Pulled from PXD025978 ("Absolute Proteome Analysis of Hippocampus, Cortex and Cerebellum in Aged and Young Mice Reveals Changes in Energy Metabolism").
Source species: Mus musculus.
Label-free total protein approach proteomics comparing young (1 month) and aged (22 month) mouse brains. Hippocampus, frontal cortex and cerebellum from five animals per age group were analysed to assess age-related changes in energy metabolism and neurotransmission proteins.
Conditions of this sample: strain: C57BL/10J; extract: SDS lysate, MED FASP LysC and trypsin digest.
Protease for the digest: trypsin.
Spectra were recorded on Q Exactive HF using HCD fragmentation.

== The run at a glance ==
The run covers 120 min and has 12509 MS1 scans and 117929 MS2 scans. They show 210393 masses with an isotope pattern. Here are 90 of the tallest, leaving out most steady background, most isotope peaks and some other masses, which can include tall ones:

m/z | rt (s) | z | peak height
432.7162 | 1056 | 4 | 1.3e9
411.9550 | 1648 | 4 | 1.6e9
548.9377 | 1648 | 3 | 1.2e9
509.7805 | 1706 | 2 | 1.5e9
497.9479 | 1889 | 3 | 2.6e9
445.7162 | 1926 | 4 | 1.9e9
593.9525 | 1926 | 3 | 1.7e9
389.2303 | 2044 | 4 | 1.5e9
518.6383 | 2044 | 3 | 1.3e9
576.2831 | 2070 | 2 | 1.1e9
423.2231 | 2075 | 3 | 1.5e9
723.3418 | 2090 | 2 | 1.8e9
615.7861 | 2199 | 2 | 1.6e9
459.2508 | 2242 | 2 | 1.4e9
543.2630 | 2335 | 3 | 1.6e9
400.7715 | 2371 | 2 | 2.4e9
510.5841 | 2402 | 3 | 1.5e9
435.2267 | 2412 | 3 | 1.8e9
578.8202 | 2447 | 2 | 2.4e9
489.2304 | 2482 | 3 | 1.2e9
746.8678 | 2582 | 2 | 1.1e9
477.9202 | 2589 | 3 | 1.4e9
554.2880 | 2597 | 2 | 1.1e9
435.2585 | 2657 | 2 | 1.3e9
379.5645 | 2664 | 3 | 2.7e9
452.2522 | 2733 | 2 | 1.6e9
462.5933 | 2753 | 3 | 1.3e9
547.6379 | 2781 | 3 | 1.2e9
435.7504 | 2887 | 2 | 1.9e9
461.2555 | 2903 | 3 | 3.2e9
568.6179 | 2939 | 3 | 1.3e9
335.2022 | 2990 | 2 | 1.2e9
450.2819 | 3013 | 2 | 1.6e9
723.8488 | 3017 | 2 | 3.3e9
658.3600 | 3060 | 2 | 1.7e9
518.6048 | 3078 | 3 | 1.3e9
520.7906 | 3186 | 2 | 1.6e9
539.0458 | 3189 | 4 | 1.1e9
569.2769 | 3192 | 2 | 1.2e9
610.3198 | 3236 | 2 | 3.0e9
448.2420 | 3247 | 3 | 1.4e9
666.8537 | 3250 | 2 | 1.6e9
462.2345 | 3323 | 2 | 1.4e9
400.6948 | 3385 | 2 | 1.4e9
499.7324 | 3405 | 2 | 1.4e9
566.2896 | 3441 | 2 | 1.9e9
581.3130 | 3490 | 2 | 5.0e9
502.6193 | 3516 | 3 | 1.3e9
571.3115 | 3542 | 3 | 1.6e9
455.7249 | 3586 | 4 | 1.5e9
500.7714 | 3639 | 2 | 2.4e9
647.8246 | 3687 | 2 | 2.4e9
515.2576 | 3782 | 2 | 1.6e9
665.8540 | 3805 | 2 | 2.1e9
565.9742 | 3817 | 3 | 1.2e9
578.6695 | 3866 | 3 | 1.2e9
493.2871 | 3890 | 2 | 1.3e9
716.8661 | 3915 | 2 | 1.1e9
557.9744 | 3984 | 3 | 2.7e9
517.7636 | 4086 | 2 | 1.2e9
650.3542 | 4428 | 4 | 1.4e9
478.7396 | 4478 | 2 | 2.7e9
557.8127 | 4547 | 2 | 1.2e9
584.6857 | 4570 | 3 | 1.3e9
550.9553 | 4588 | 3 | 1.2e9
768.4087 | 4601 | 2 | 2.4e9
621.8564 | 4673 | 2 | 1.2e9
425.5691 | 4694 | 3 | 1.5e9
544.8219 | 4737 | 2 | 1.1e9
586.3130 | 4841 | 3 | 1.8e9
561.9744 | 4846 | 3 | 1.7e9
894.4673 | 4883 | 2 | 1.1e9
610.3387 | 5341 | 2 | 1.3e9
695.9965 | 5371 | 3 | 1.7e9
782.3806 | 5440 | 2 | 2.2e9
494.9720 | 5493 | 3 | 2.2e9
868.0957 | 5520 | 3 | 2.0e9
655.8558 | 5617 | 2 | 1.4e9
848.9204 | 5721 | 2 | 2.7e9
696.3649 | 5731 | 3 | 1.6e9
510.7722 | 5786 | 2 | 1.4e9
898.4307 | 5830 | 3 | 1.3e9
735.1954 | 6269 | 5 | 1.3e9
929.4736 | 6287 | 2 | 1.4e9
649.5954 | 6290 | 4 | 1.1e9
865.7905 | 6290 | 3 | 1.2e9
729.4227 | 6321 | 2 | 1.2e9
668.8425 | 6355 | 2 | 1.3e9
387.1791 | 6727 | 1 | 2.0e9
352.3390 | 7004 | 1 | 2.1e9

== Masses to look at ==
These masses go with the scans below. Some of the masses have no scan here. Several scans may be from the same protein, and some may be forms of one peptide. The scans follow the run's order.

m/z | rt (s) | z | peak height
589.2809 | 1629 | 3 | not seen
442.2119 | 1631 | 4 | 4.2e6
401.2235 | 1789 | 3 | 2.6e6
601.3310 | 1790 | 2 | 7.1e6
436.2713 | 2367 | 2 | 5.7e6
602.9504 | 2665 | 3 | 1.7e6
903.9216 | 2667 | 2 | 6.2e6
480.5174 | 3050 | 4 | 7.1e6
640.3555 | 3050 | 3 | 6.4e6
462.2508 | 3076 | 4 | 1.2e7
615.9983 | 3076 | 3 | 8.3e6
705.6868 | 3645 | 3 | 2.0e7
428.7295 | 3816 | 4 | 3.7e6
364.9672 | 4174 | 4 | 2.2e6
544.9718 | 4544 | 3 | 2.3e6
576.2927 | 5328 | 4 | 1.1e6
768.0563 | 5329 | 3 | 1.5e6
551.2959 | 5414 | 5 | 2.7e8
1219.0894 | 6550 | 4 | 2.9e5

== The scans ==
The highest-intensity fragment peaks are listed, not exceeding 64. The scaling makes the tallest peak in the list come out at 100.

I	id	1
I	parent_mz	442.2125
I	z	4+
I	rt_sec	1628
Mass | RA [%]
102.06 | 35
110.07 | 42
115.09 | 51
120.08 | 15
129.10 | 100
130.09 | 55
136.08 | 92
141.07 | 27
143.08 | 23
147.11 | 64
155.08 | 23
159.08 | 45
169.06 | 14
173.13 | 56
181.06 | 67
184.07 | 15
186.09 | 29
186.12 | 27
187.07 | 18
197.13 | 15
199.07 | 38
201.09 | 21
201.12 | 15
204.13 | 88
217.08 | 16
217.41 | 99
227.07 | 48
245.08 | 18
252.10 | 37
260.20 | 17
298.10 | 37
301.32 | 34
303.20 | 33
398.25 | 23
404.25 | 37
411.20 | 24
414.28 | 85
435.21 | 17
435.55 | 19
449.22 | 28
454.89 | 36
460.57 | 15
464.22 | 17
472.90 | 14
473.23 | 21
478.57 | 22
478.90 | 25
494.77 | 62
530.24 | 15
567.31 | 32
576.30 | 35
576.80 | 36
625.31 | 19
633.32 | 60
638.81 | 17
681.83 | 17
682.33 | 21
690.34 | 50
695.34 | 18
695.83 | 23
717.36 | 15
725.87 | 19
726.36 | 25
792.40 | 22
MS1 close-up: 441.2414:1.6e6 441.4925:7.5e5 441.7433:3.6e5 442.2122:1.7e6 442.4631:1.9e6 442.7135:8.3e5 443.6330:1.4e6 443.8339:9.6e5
Call: EDAANNYARGHYTVGK
Certainty: 0.99
Source protein: Tubulin alpha-8 chain (Tuba8, Q9JJZ2)
Marked peaks:
- 129.10: y1-H2O
- 136.08: immonium Y
- 204.13: y2
- 147.11: y1
- 494.77: y9++
- 633.32: y11++
- 130.09: y1-NH3
- 690.34: y12++
- 227.07: b2-H2O
- 110.07: immonium H
- 298.10: b3-H2O
- 404.25: y4
- 576.80: y10++ iso1
- 102.06: a1
- 576.30: y10++
- 303.20: y3
- 567.31: y5
- 186.12: y2-H2O
- 682.33: y12-NH3++ iso1
- 725.87: y13++
- 245.08: b2
- 681.83: y12-NH3++
- 217.08: a2
- 717.36: y13-NH3++
- 460.57: y12+++

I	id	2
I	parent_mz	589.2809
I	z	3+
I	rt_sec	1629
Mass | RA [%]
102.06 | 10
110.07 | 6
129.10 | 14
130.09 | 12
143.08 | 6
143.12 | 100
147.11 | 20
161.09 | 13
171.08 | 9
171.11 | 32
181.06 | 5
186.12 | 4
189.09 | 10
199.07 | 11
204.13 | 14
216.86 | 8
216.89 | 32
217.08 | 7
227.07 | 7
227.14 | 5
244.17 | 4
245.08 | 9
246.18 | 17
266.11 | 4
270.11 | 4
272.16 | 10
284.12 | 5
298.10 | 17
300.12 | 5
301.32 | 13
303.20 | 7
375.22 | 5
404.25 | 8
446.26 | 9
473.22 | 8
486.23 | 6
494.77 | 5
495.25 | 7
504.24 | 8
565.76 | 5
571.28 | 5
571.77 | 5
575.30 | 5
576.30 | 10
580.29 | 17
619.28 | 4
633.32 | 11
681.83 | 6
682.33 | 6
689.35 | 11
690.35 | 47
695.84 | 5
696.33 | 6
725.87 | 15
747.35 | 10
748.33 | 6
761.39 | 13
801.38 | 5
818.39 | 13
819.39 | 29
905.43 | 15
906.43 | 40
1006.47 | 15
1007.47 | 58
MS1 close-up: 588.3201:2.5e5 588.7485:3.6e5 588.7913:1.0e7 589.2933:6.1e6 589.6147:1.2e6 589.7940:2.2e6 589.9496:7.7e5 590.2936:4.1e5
The same neutral mass as scan 1, at another charge and at about the same time. The peaks in common include scan 1's y2, y3, y4, y9++, y10++, y11++, y12++ and y13++.
Call: EDAANNYARGHYTVGK
Certainty: 0.99
Source protein: Tubulin alpha-8 chain (Tuba8, Q9JJZ2)
Marked peaks:
- 690.35: y12++
- 147.11: y1
- 298.10: b3-H2O
- 725.87: y13++
- 204.13: y2
- 129.10: y1-H2O
- 761.39: y7
- 130.09: y1-NH3
- 633.32: y11++
- 576.30: y10++
- 102.06: a1
- 245.08: b2
- 404.25: y4
- 217.08: a2
- 303.20: y3
- 227.07: b2-H2O
- 110.07: immonium H
- 681.83: y12-NH3++
- 494.77: y9++
- 186.12: y2-H2O
Probably mixed in: GITSENEAEVK [z=2] - b2 171.11, y2 246.18, b3 272.16, y3 375.22, y4 446.26, y5 575.30, y6 689.35, y7 818.39, y9 1006.47

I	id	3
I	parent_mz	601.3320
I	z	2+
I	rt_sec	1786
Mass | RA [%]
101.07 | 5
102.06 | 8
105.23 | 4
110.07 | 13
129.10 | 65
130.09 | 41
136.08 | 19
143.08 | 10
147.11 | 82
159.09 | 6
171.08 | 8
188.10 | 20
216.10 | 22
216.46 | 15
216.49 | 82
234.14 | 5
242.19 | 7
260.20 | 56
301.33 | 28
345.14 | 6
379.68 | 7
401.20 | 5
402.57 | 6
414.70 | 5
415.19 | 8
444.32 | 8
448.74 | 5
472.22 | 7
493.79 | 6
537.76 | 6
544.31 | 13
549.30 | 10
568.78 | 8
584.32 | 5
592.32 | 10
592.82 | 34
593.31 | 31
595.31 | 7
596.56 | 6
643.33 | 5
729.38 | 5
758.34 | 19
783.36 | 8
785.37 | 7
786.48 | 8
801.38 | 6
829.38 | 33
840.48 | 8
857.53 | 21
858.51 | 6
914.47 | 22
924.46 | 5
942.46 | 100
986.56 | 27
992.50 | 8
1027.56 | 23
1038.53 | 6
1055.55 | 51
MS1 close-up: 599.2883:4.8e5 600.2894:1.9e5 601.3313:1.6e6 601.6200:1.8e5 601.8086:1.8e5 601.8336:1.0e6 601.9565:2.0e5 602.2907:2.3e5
Call: NTEAARDAILK
Certainty: 0.99
Source protein: Vigilin (Hdlbp, Q8VDJ3)
Marked peaks:
- 942.46: b9
- 147.11: y1
- 129.10: y1-H2O
- 260.20: y2
- 1055.55: b10
- 130.09: y1-NH3
- 592.82: p-NH3++
- 829.38: b8
- 986.56: y9
- 1027.56: a10
- 914.47: a9
- 216.10: b2
- 188.10: a2
- 758.34: b7
- 544.31: y10++
- 143.08: internal-AA
- 102.06: immonium E
- 444.32: y4
- 415.19: b8++
- 786.48: y7
- 242.19: y2-H2O
- 379.68: b7++
- 345.14: b3
- 493.79: y9++
- 1038.53: b10-NH3
- 924.46: b9-H2O

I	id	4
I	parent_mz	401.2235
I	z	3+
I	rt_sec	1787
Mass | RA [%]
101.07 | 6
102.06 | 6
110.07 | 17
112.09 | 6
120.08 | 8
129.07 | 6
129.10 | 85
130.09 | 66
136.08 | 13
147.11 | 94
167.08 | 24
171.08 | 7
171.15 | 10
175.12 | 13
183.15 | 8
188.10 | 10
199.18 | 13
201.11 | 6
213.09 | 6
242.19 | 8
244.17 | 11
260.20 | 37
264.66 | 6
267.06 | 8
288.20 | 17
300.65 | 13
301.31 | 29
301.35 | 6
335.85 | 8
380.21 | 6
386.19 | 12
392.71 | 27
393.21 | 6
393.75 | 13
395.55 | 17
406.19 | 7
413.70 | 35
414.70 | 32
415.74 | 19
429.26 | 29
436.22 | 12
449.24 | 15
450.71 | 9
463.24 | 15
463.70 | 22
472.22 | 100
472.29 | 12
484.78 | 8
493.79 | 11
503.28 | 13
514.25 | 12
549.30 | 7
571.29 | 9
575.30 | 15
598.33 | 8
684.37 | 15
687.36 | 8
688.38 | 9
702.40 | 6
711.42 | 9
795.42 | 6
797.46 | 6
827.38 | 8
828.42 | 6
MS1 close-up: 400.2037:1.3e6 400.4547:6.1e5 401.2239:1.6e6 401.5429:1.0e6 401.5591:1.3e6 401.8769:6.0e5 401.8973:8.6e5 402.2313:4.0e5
Same neutral mass as scan 3, in a different charge state and at about the same time. Shared peaks include that scan's y1, y2 and y9++.
Call: NTEAARDAILK
Certainty: 0.99
Source protein: Vigilin (Hdlbp, Q8VDJ3)
Marked peaks:
- 147.11: y1
- 129.10: y1-H2O
- 130.09: y1-NH3
- 260.20: y2
- 429.26: y8++
- 393.75: y7++
- 493.79: y9++
- 188.10: a2
- 484.78: y9-H2O++
- 242.19: y2-H2O
- 406.19: b8-H2O++
- 102.06: immonium E
- 112.09: immonium R-NH3

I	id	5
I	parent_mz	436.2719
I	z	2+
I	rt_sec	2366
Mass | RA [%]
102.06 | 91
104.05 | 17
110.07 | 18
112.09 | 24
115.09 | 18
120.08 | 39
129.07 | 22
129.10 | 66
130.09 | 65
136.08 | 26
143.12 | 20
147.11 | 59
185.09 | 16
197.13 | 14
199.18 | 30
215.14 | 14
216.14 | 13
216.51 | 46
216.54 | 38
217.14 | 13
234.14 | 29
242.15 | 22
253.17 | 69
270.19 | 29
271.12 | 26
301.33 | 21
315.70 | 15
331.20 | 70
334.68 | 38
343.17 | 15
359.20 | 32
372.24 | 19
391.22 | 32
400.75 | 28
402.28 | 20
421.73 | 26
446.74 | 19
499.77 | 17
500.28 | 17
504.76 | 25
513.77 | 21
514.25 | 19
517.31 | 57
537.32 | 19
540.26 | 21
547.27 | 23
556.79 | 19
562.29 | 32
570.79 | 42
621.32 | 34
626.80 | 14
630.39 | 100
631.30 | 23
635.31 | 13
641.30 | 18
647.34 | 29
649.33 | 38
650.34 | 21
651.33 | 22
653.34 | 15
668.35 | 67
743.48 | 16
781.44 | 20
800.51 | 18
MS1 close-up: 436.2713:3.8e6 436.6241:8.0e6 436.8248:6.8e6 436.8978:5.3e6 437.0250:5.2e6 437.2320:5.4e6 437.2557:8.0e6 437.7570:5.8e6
Call: AGLLDRVK
Certainty: 0.99
Source protein: Vigilin (Hdlbp, Q8VDJ3)
Marked peaks:
- 630.39: y5
- 129.10: y1-H2O
- 130.09: y1-NH3
- 147.11: y1
- 517.31: y4
- 400.75: y7++
- 112.09: immonium R-NH3
- 242.15: b3
- 129.07: b2
- 402.28: y3
- 372.24: y6++
- 800.51: y7
- 500.28: y4-NH3
- 743.48: y6
- 315.70: y5++

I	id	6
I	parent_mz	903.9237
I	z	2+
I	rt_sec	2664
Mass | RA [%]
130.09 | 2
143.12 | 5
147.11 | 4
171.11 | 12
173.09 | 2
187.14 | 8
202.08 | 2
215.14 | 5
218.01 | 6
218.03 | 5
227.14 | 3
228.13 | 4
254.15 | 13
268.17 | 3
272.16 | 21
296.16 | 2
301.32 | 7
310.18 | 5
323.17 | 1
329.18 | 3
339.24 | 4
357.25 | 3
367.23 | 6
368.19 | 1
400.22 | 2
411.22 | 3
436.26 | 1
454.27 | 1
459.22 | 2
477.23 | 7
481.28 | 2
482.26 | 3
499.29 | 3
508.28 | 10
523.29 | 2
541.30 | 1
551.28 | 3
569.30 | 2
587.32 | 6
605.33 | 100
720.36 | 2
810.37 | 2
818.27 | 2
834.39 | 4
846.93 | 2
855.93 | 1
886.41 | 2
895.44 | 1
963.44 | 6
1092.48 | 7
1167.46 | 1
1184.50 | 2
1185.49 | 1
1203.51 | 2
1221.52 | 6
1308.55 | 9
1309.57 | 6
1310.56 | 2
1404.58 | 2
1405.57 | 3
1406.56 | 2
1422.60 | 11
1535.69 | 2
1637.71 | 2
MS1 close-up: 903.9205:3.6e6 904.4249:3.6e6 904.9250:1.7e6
Call: VATLNSEEENDPPTYK
Certainty: 0.99
Source protein: Vigilin (Hdlbp, Q8VDJ3)
Marked peaks:
- 605.33: y5
- 272.16: b3
- 254.15: b3-H2O
- 171.11: b2
- 1422.60: y12
- 508.28: y4
- 1308.55: y11
- 187.14: internal-TL-CO
- 1092.48: y9
- 963.44: y8
- 587.32: y5-H2O
- 367.23: b4-H2O
- 1221.52: y10
- 310.18: y2
- 215.14: internal-TL
- 143.12: a2
- 228.13: internal-LN
- 147.11: y1
- 834.39: y7
- 411.22: y3
- 329.18: internal-TLN
- 499.29: b5
- 482.26: b5-NH3
- 1405.57: y12-NH3
- 296.16: internal-PPT
- 1535.69: y13
- 720.36: y6
- 459.22: internal-PPTY
- 400.22: internal-ATLN
- 569.30: b6-NH3
- 1184.50: b11-H2O
- 481.28: b5-H2O
- 1404.58: y12-H2O
- 202.08: internal-NS
- 130.09: y1-NH3
- 1203.51: y10-H2O
- 173.09: internal-AT
- 1185.49: b11-NH3

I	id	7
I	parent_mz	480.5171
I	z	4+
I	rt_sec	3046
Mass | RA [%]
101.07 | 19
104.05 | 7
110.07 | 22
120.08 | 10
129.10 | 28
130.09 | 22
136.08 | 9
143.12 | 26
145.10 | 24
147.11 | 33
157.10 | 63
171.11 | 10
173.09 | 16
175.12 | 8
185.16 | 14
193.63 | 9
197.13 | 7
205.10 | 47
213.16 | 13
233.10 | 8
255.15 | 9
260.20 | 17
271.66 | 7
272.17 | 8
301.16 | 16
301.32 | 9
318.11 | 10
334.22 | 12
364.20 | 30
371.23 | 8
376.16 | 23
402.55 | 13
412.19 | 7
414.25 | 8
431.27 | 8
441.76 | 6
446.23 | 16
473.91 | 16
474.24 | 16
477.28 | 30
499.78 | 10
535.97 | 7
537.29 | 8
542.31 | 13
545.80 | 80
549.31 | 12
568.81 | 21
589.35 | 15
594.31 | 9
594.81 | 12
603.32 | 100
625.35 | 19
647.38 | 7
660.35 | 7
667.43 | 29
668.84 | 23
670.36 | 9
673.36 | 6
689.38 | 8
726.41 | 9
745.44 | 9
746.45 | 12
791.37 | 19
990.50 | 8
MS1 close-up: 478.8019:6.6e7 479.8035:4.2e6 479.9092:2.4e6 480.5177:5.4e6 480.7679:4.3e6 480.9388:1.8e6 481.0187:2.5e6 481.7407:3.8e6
Call: GSRIQQITRDYNVQIK
Certainty: 0.90
Source protein: Vigilin (Hdlbp, Q8VDJ3)
Marked peaks:
- 147.11: y1
- 129.10: y1-H2O
- 130.09: y1-NH3
- 568.81: y9++
- 101.07: immonium Q
- 625.35: y10++
- 260.20: y2
- 301.16: b3
- 542.31: b5
- 670.36: b6
- 136.08: immonium Y
- 371.23: y3-NH3
- 689.38: y11++
- 414.25: b4
- 271.66: b5++

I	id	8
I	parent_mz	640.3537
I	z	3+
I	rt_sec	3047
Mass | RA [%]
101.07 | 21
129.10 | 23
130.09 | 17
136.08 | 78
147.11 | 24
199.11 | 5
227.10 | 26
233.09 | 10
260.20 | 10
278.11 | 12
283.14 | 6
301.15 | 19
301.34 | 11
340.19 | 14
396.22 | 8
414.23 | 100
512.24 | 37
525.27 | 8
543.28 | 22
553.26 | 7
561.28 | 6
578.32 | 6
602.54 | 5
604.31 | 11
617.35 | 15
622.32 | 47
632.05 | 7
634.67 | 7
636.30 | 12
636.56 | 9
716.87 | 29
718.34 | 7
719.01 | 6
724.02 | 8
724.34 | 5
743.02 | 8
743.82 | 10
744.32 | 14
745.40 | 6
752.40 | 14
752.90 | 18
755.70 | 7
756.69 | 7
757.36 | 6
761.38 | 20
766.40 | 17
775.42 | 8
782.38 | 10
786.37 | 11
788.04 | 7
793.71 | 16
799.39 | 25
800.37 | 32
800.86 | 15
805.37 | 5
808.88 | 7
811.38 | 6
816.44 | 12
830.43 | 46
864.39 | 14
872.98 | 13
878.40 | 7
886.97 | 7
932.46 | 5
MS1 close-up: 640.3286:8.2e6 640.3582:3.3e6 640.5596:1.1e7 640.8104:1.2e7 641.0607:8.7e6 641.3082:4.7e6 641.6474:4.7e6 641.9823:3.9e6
Call: GSRIQQITRDYNVQIK
Certainty: 0.90
Source protein: Vigilin (Hdlbp, Q8VDJ3)
Marked peaks:
- 136.08: immonium Y
- 830.43: b14++
- 716.87: b12++
- 147.11: y1
- 129.10: y1-H2O
- 101.07: immonium Q
- 766.40: b13++
- 130.09: y1-NH3
- 260.20: y2
- 634.67: p-NH3+++
- 886.97: b15++
- 578.32: b10++

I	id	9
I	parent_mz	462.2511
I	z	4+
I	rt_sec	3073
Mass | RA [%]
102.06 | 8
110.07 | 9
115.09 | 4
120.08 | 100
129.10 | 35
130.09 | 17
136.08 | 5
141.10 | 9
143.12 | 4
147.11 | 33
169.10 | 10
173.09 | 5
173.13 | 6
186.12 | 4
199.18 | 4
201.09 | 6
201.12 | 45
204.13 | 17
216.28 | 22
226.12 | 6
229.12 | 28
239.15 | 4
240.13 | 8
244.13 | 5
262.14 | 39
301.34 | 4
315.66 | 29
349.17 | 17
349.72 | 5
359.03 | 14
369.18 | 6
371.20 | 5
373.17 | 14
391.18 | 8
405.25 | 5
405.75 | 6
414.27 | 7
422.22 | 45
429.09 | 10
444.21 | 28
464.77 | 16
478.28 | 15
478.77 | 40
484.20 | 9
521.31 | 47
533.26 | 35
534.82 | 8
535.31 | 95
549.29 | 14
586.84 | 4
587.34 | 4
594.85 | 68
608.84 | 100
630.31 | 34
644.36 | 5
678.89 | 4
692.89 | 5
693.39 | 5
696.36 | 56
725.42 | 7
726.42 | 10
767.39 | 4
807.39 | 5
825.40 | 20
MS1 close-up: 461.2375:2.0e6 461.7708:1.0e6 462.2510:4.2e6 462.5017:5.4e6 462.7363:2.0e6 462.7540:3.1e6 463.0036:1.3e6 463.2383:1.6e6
Call: VRDSTGARIIFPAAEDK
Certainty: 0.99
Source protein: Vigilin (Hdlbp, Q8VDJ3)
Marked peaks:
- 608.84: b11++
- 120.08: b2-NH3++
- 535.31: b10++
- 422.22: b8++
- 478.77: b9++
- 262.14: y2
- 533.26: y5
- 129.10: y1-H2O
- 630.31: y6
- 147.11: y1
- 315.66: y6++
- 444.21: y4-H2O
- 130.09: y1-NH3
- 373.17: y3-H2O
- 169.10: internal-PA
- 484.20: internal-PAAED
- 141.10: internal-PA-CO
- 391.18: y3
- 102.06: immonium E
- 240.13: internal-PAA
- 369.18: internal-PAAE
- 371.20: b3
- 244.13: y2-H2O
- 693.39: b13++ iso1
- 644.36: y12++
- 692.89: b13++
- 239.15: b2-NH3

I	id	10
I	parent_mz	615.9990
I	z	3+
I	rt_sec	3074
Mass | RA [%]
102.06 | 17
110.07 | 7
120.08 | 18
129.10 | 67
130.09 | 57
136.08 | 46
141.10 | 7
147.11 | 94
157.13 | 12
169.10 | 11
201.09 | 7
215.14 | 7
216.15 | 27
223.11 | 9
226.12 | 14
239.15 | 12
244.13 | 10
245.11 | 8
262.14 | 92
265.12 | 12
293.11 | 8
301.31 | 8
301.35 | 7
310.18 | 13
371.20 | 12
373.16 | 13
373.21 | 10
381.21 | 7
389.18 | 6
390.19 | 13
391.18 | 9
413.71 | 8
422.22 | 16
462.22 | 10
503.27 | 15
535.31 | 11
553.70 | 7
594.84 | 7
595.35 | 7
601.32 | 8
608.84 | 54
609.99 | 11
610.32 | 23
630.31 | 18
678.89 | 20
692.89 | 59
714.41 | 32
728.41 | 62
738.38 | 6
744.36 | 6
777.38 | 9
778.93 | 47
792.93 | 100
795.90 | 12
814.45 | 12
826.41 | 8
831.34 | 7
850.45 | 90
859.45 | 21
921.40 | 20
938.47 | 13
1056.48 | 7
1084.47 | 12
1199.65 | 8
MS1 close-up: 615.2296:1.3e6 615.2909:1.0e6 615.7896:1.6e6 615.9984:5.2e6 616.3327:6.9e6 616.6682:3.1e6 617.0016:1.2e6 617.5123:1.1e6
Same neutral mass as scan 9, at another charge and at about the same time. Shared peaks include scan 9's b8++, b10++, b11++, b13++, y1, y2, y3 and y6.
Call: VRDSTGARIIFPAAEDK
Certainty: 0.99
Source protein: Vigilin (Hdlbp, Q8VDJ3)
Marked peaks:
- 792.93: b15++
- 147.11: y1
- 262.14: y2
- 850.45: b16++
- 129.10: y1-H2O
- 728.41: b14++
- 692.89: b13++
- 130.09: y1-NH3
- 608.84: b11++
- 610.32: p-NH3+++
- 630.31: y6
- 120.08: b2-NH3++
- 102.06: immonium E
- 422.22: b8++
- 239.15: b2-NH3
- 795.90: y15++
- 371.20: b3
- 535.31: b10++
- 169.10: internal-PA
- 609.99: p-H2O+++
- 462.22: y4
- 244.13: y2-H2O
- 391.18: y3
- 777.38: y7
- 826.41: b8-NH3
- 413.71: b8-NH3++
- 1199.65: b11-NH3
- 245.11: y2-NH3
- 201.09: internal-AE
- 141.10: internal-PA-CO

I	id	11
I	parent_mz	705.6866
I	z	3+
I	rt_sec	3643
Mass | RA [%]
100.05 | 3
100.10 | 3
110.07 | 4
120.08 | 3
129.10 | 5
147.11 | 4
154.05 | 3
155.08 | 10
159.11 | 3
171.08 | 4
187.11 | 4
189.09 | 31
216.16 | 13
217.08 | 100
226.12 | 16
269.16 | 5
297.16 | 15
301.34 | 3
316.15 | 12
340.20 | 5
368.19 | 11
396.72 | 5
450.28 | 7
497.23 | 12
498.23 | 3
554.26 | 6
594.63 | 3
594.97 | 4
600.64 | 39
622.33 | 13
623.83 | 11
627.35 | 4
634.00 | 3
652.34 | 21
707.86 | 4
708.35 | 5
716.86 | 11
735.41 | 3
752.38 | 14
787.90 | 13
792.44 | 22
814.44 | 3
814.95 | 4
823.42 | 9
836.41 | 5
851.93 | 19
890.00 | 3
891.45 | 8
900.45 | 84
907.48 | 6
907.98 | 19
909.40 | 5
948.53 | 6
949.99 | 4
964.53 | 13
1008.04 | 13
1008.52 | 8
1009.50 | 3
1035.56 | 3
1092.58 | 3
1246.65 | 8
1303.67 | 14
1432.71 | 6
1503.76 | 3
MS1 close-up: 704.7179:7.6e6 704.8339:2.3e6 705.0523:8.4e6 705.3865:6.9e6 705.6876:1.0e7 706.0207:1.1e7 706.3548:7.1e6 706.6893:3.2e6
Call: AAQQAASSSGQGQQAQTPTGIK
Certainty: 0.60
Source protein: a variant or close relative of Casein kinase I isoform alpha (Csnk1a1, Q8BK63), if the peptide is right
Marked peaks:
- 787.90: y16++
- 823.42: y17++
- 129.10: y1-H2O
- 147.11: y1
- 159.11: y3++

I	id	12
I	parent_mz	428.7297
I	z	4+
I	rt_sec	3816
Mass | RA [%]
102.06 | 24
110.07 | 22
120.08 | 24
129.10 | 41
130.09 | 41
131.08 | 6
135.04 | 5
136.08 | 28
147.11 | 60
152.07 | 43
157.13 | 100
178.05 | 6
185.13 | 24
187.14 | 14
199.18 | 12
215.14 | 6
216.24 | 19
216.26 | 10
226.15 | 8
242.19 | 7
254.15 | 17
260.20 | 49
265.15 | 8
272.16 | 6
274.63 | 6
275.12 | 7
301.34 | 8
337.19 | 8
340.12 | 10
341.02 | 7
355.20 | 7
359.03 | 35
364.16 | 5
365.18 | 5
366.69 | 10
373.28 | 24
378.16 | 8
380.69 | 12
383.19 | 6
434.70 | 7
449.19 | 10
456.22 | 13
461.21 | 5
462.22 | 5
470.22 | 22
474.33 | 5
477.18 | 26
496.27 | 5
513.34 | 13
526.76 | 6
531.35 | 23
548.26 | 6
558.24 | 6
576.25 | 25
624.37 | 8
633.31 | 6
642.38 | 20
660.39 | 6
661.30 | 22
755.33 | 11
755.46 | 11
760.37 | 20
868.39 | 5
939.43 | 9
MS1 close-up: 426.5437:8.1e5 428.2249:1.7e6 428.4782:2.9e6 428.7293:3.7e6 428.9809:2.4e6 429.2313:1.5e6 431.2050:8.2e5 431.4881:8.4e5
Call: no peptide assigned

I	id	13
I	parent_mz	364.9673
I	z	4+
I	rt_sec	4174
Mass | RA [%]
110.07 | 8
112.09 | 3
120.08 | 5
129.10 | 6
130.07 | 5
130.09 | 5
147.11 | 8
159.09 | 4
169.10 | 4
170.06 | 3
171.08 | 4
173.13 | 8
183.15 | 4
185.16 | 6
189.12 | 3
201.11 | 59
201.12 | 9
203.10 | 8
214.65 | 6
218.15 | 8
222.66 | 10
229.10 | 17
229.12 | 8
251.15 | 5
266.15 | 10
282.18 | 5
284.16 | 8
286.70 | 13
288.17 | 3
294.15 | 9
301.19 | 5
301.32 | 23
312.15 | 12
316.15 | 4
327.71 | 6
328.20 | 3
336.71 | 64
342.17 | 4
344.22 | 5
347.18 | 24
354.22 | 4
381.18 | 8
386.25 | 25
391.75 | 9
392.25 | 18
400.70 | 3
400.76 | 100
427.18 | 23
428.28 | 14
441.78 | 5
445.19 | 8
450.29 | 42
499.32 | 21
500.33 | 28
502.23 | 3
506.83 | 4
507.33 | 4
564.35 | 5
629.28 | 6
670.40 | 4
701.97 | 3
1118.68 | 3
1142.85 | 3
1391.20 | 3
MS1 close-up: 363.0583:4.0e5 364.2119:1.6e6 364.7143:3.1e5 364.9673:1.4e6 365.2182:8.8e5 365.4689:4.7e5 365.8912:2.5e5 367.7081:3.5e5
Call: ESIDLVLDRIRK
Certainty: 0.99
Source protein: Tubulin alpha-8 chain (Tuba8, Q9JJZ2)
Marked peaks:
- 400.76: y6++
- 450.29: y7++
- 427.18: b4-H2O
- 392.25: y6-NH3++
- 286.70: y4++
- 312.15: b3-H2O
- 391.75: y6-H2O++
- 445.19: b4
- 147.11: y1
- 129.10: y1-H2O
- 564.35: y9++
- 344.22: y5++
- 130.09: y1-NH3
- 441.78: y7-NH3++
- 670.40: y5-NH3
- 316.15: internal-SID
- 507.33: y8++ iso1
- 506.83: y8++
- 112.09: immonium R-NH3

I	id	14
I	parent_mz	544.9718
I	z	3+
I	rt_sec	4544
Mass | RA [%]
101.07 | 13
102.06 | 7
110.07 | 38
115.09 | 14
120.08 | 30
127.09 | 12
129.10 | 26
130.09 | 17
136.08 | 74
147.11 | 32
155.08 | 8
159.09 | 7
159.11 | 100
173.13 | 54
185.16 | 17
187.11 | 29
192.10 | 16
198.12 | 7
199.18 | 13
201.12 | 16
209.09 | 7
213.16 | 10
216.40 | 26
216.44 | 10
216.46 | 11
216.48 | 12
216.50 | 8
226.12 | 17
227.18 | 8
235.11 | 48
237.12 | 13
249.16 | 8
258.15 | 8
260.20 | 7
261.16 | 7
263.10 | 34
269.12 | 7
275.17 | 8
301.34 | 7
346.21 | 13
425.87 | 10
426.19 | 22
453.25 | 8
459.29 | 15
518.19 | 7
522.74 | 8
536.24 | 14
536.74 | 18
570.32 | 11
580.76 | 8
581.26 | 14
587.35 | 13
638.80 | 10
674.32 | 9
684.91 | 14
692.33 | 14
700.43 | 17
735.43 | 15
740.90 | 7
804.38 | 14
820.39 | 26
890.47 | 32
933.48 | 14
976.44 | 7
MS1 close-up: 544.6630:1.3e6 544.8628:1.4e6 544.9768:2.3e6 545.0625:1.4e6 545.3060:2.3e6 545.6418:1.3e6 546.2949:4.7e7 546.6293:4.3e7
Call: YTGRVDQLLQLAQK
Certainty: 0.99
Source protein: ATP-binding cassette sub-family B member 10, mitochondrial (Abcb10, Q9JI39)
Marked peaks:
- 136.08: immonium Y
- 147.11: y1
- 129.10: y1-H2O
- 820.39: b7
- 130.09: y1-NH3
- 700.43: y6
- 735.43: y13++
- 459.29: y4
- 684.91: y12++
- 692.33: b6
- 933.48: b8
- 587.35: y5
- 237.12: a2
- 101.07: immonium Q
- 346.21: y3
- 570.32: y5-NH3
- 258.15: y2-NH3
- 275.17: y2

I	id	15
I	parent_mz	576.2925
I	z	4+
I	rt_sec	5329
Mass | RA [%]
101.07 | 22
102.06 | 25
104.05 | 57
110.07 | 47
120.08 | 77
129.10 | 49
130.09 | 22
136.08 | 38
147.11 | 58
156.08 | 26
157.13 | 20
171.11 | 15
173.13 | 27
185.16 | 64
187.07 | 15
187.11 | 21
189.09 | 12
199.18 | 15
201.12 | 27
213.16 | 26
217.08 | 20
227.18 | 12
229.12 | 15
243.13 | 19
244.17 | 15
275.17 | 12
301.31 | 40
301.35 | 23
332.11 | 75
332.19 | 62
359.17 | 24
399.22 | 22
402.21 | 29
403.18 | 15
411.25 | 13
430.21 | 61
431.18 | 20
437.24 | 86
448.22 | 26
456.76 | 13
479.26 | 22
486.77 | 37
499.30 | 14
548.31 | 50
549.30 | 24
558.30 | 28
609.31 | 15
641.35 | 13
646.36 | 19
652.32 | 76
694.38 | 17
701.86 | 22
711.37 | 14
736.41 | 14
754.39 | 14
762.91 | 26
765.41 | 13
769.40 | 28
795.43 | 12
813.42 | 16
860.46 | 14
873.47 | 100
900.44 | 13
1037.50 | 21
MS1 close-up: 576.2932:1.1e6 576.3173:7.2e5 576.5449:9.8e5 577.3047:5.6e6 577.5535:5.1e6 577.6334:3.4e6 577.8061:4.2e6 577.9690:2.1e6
Call: IVGELEQMVSEDVPLDHRVH
Certainty: 0.99
Source protein: Vigilin (Hdlbp, Q8VDJ3)
Marked peaks:
- 873.47: y7
- 437.24: y7++
- 652.32: y11++
- 332.11: internal-SED
- 185.16: a2
- 104.05: immonium M
- 548.31: y4
- 110.07: immonium H
- 486.77: y8++
- 769.40: b7
- 156.08: y1
- 213.16: b2
- 102.06: immonium E
- 359.17: internal-QMV
- 101.07: immonium Q
- 399.22: b4
- 701.86: y12++
- 431.18: internal-VSED
- 641.35: b6
- 411.25: y3
- 900.44: b8

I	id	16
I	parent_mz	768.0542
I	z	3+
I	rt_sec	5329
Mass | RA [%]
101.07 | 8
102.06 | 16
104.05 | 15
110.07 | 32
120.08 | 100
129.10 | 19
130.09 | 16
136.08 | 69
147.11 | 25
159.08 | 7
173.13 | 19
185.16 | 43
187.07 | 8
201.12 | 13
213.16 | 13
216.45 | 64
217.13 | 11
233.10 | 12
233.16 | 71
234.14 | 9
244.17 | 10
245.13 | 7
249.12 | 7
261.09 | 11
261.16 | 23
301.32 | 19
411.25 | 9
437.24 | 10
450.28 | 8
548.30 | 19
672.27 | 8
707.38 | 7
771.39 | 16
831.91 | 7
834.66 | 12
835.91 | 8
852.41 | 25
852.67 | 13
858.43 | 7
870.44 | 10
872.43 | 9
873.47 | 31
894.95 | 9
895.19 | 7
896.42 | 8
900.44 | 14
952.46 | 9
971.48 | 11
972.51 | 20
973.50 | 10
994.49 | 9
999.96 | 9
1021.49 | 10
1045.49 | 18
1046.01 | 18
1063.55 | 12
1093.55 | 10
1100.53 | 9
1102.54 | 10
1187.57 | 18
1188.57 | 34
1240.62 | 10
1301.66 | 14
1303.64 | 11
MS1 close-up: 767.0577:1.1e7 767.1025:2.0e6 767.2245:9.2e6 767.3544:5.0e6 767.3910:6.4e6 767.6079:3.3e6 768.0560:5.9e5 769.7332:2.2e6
The same neutral mass as scan 15, in a different charge state and at about the same time. Shared peaks include that scan's b2, b8, y3, y4, y7 and y7++.
Call: IVGELEQMVSEDVPLDHRVH
Certainty: 0.90
Source protein: Vigilin (Hdlbp, Q8VDJ3)
Marked peaks:
- 185.16: a2
- 110.07: immonium H
- 873.47: y7
- 548.30: y4
- 1045.49: y18++
- 102.06: immonium E
- 104.05: immonium M
- 900.44: b8
- 213.16: b2
- 1303.64: y11
- 437.24: y7++
- 952.46: y16++
- 411.25: y3
- 101.07: immonium Q

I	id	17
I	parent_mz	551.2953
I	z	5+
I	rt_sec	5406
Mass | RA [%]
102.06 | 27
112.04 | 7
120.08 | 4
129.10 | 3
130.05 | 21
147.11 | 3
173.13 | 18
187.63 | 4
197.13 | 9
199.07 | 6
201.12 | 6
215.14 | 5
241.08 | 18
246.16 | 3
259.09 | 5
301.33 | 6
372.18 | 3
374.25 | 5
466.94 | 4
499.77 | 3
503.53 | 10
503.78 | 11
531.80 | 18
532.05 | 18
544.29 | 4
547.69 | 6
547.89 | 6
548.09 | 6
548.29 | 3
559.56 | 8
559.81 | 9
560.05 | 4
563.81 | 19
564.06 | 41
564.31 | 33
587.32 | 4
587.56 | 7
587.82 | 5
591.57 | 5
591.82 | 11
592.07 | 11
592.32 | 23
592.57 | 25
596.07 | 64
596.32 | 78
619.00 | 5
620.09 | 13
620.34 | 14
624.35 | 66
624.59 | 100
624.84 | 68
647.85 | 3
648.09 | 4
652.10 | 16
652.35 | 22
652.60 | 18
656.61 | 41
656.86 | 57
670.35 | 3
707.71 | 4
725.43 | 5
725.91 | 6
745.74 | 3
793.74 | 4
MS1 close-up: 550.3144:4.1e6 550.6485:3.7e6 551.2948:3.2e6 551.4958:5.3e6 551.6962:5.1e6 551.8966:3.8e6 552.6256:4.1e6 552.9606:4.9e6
Call: none found

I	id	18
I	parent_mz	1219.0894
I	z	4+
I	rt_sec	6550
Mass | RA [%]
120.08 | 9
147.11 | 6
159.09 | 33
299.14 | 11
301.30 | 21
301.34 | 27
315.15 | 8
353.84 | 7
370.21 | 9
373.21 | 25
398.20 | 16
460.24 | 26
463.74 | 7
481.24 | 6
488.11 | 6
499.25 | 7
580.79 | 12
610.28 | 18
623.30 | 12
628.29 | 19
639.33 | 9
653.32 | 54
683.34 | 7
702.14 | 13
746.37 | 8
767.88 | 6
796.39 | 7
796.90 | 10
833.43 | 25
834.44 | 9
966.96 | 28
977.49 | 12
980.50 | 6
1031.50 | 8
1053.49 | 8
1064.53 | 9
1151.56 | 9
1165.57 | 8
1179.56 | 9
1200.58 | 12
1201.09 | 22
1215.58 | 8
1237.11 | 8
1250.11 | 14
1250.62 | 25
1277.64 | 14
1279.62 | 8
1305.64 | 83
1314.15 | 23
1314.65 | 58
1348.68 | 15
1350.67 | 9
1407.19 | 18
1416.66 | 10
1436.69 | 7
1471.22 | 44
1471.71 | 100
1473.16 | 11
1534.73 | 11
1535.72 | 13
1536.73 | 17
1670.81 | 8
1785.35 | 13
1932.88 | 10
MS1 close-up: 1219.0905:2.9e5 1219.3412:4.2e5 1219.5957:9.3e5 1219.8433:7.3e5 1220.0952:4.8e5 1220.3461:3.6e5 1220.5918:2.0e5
Call: none found

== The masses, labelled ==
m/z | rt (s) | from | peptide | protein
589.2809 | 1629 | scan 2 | EDAANNYARGHYTVGK | Tuba8
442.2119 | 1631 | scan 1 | EDAANNYARGHYTVGK | Tuba8
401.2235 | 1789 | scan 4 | NTEAARDAILK | Hdlbp
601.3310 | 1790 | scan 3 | NTEAARDAILK | Hdlbp
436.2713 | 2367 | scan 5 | AGLLDRVK | Hdlbp
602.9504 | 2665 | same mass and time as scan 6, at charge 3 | VATLNSEEENDPPTYK | Hdlbp
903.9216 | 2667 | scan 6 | VATLNSEEENDPPTYK | Hdlbp
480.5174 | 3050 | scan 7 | GSRIQQITRDYNVQIK | Hdlbp
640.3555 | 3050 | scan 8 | GSRIQQITRDYNVQIK | Hdlbp
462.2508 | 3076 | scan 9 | VRDSTGARIIFPAAEDK | Hdlbp
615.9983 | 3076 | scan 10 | VRDSTGARIIFPAAEDK | Hdlbp
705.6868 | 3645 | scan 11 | AAQQAASSSGQGQQAQTPTGIK (uncertain) | a variant or close relative of Csnk1a1, if the peptide is right
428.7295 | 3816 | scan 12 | not assigned | -
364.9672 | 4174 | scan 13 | ESIDLVLDRIRK | Tuba8
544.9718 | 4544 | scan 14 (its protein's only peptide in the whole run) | YTGRVDQLLQLAQK | Abcb10 (rests on one peptide)
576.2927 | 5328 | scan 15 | IVGELEQMVSEDVPLDHRVH | Hdlbp
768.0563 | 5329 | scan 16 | IVGELEQMVSEDVPLDHRVH | Hdlbp
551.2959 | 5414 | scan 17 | not assigned | -
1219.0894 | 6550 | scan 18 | not assigned | -

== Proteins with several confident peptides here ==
- Scans 1, 2 and 13: 2 peptides of Tubulin alpha-8 chain (Tuba8, Q9JJZ2). These scans cover residues 97-124 of its 449 residues.
- Scans 3, 4, 5, 6, 7, 8, 9, 10, 15 and 16: 6 peptides of Vigilin (Hdlbp, Q8VDJ3). These scans cover residues 26-41, 753-769, 893-908, 1032-1039 and 1109-1139 of its 1268 residues.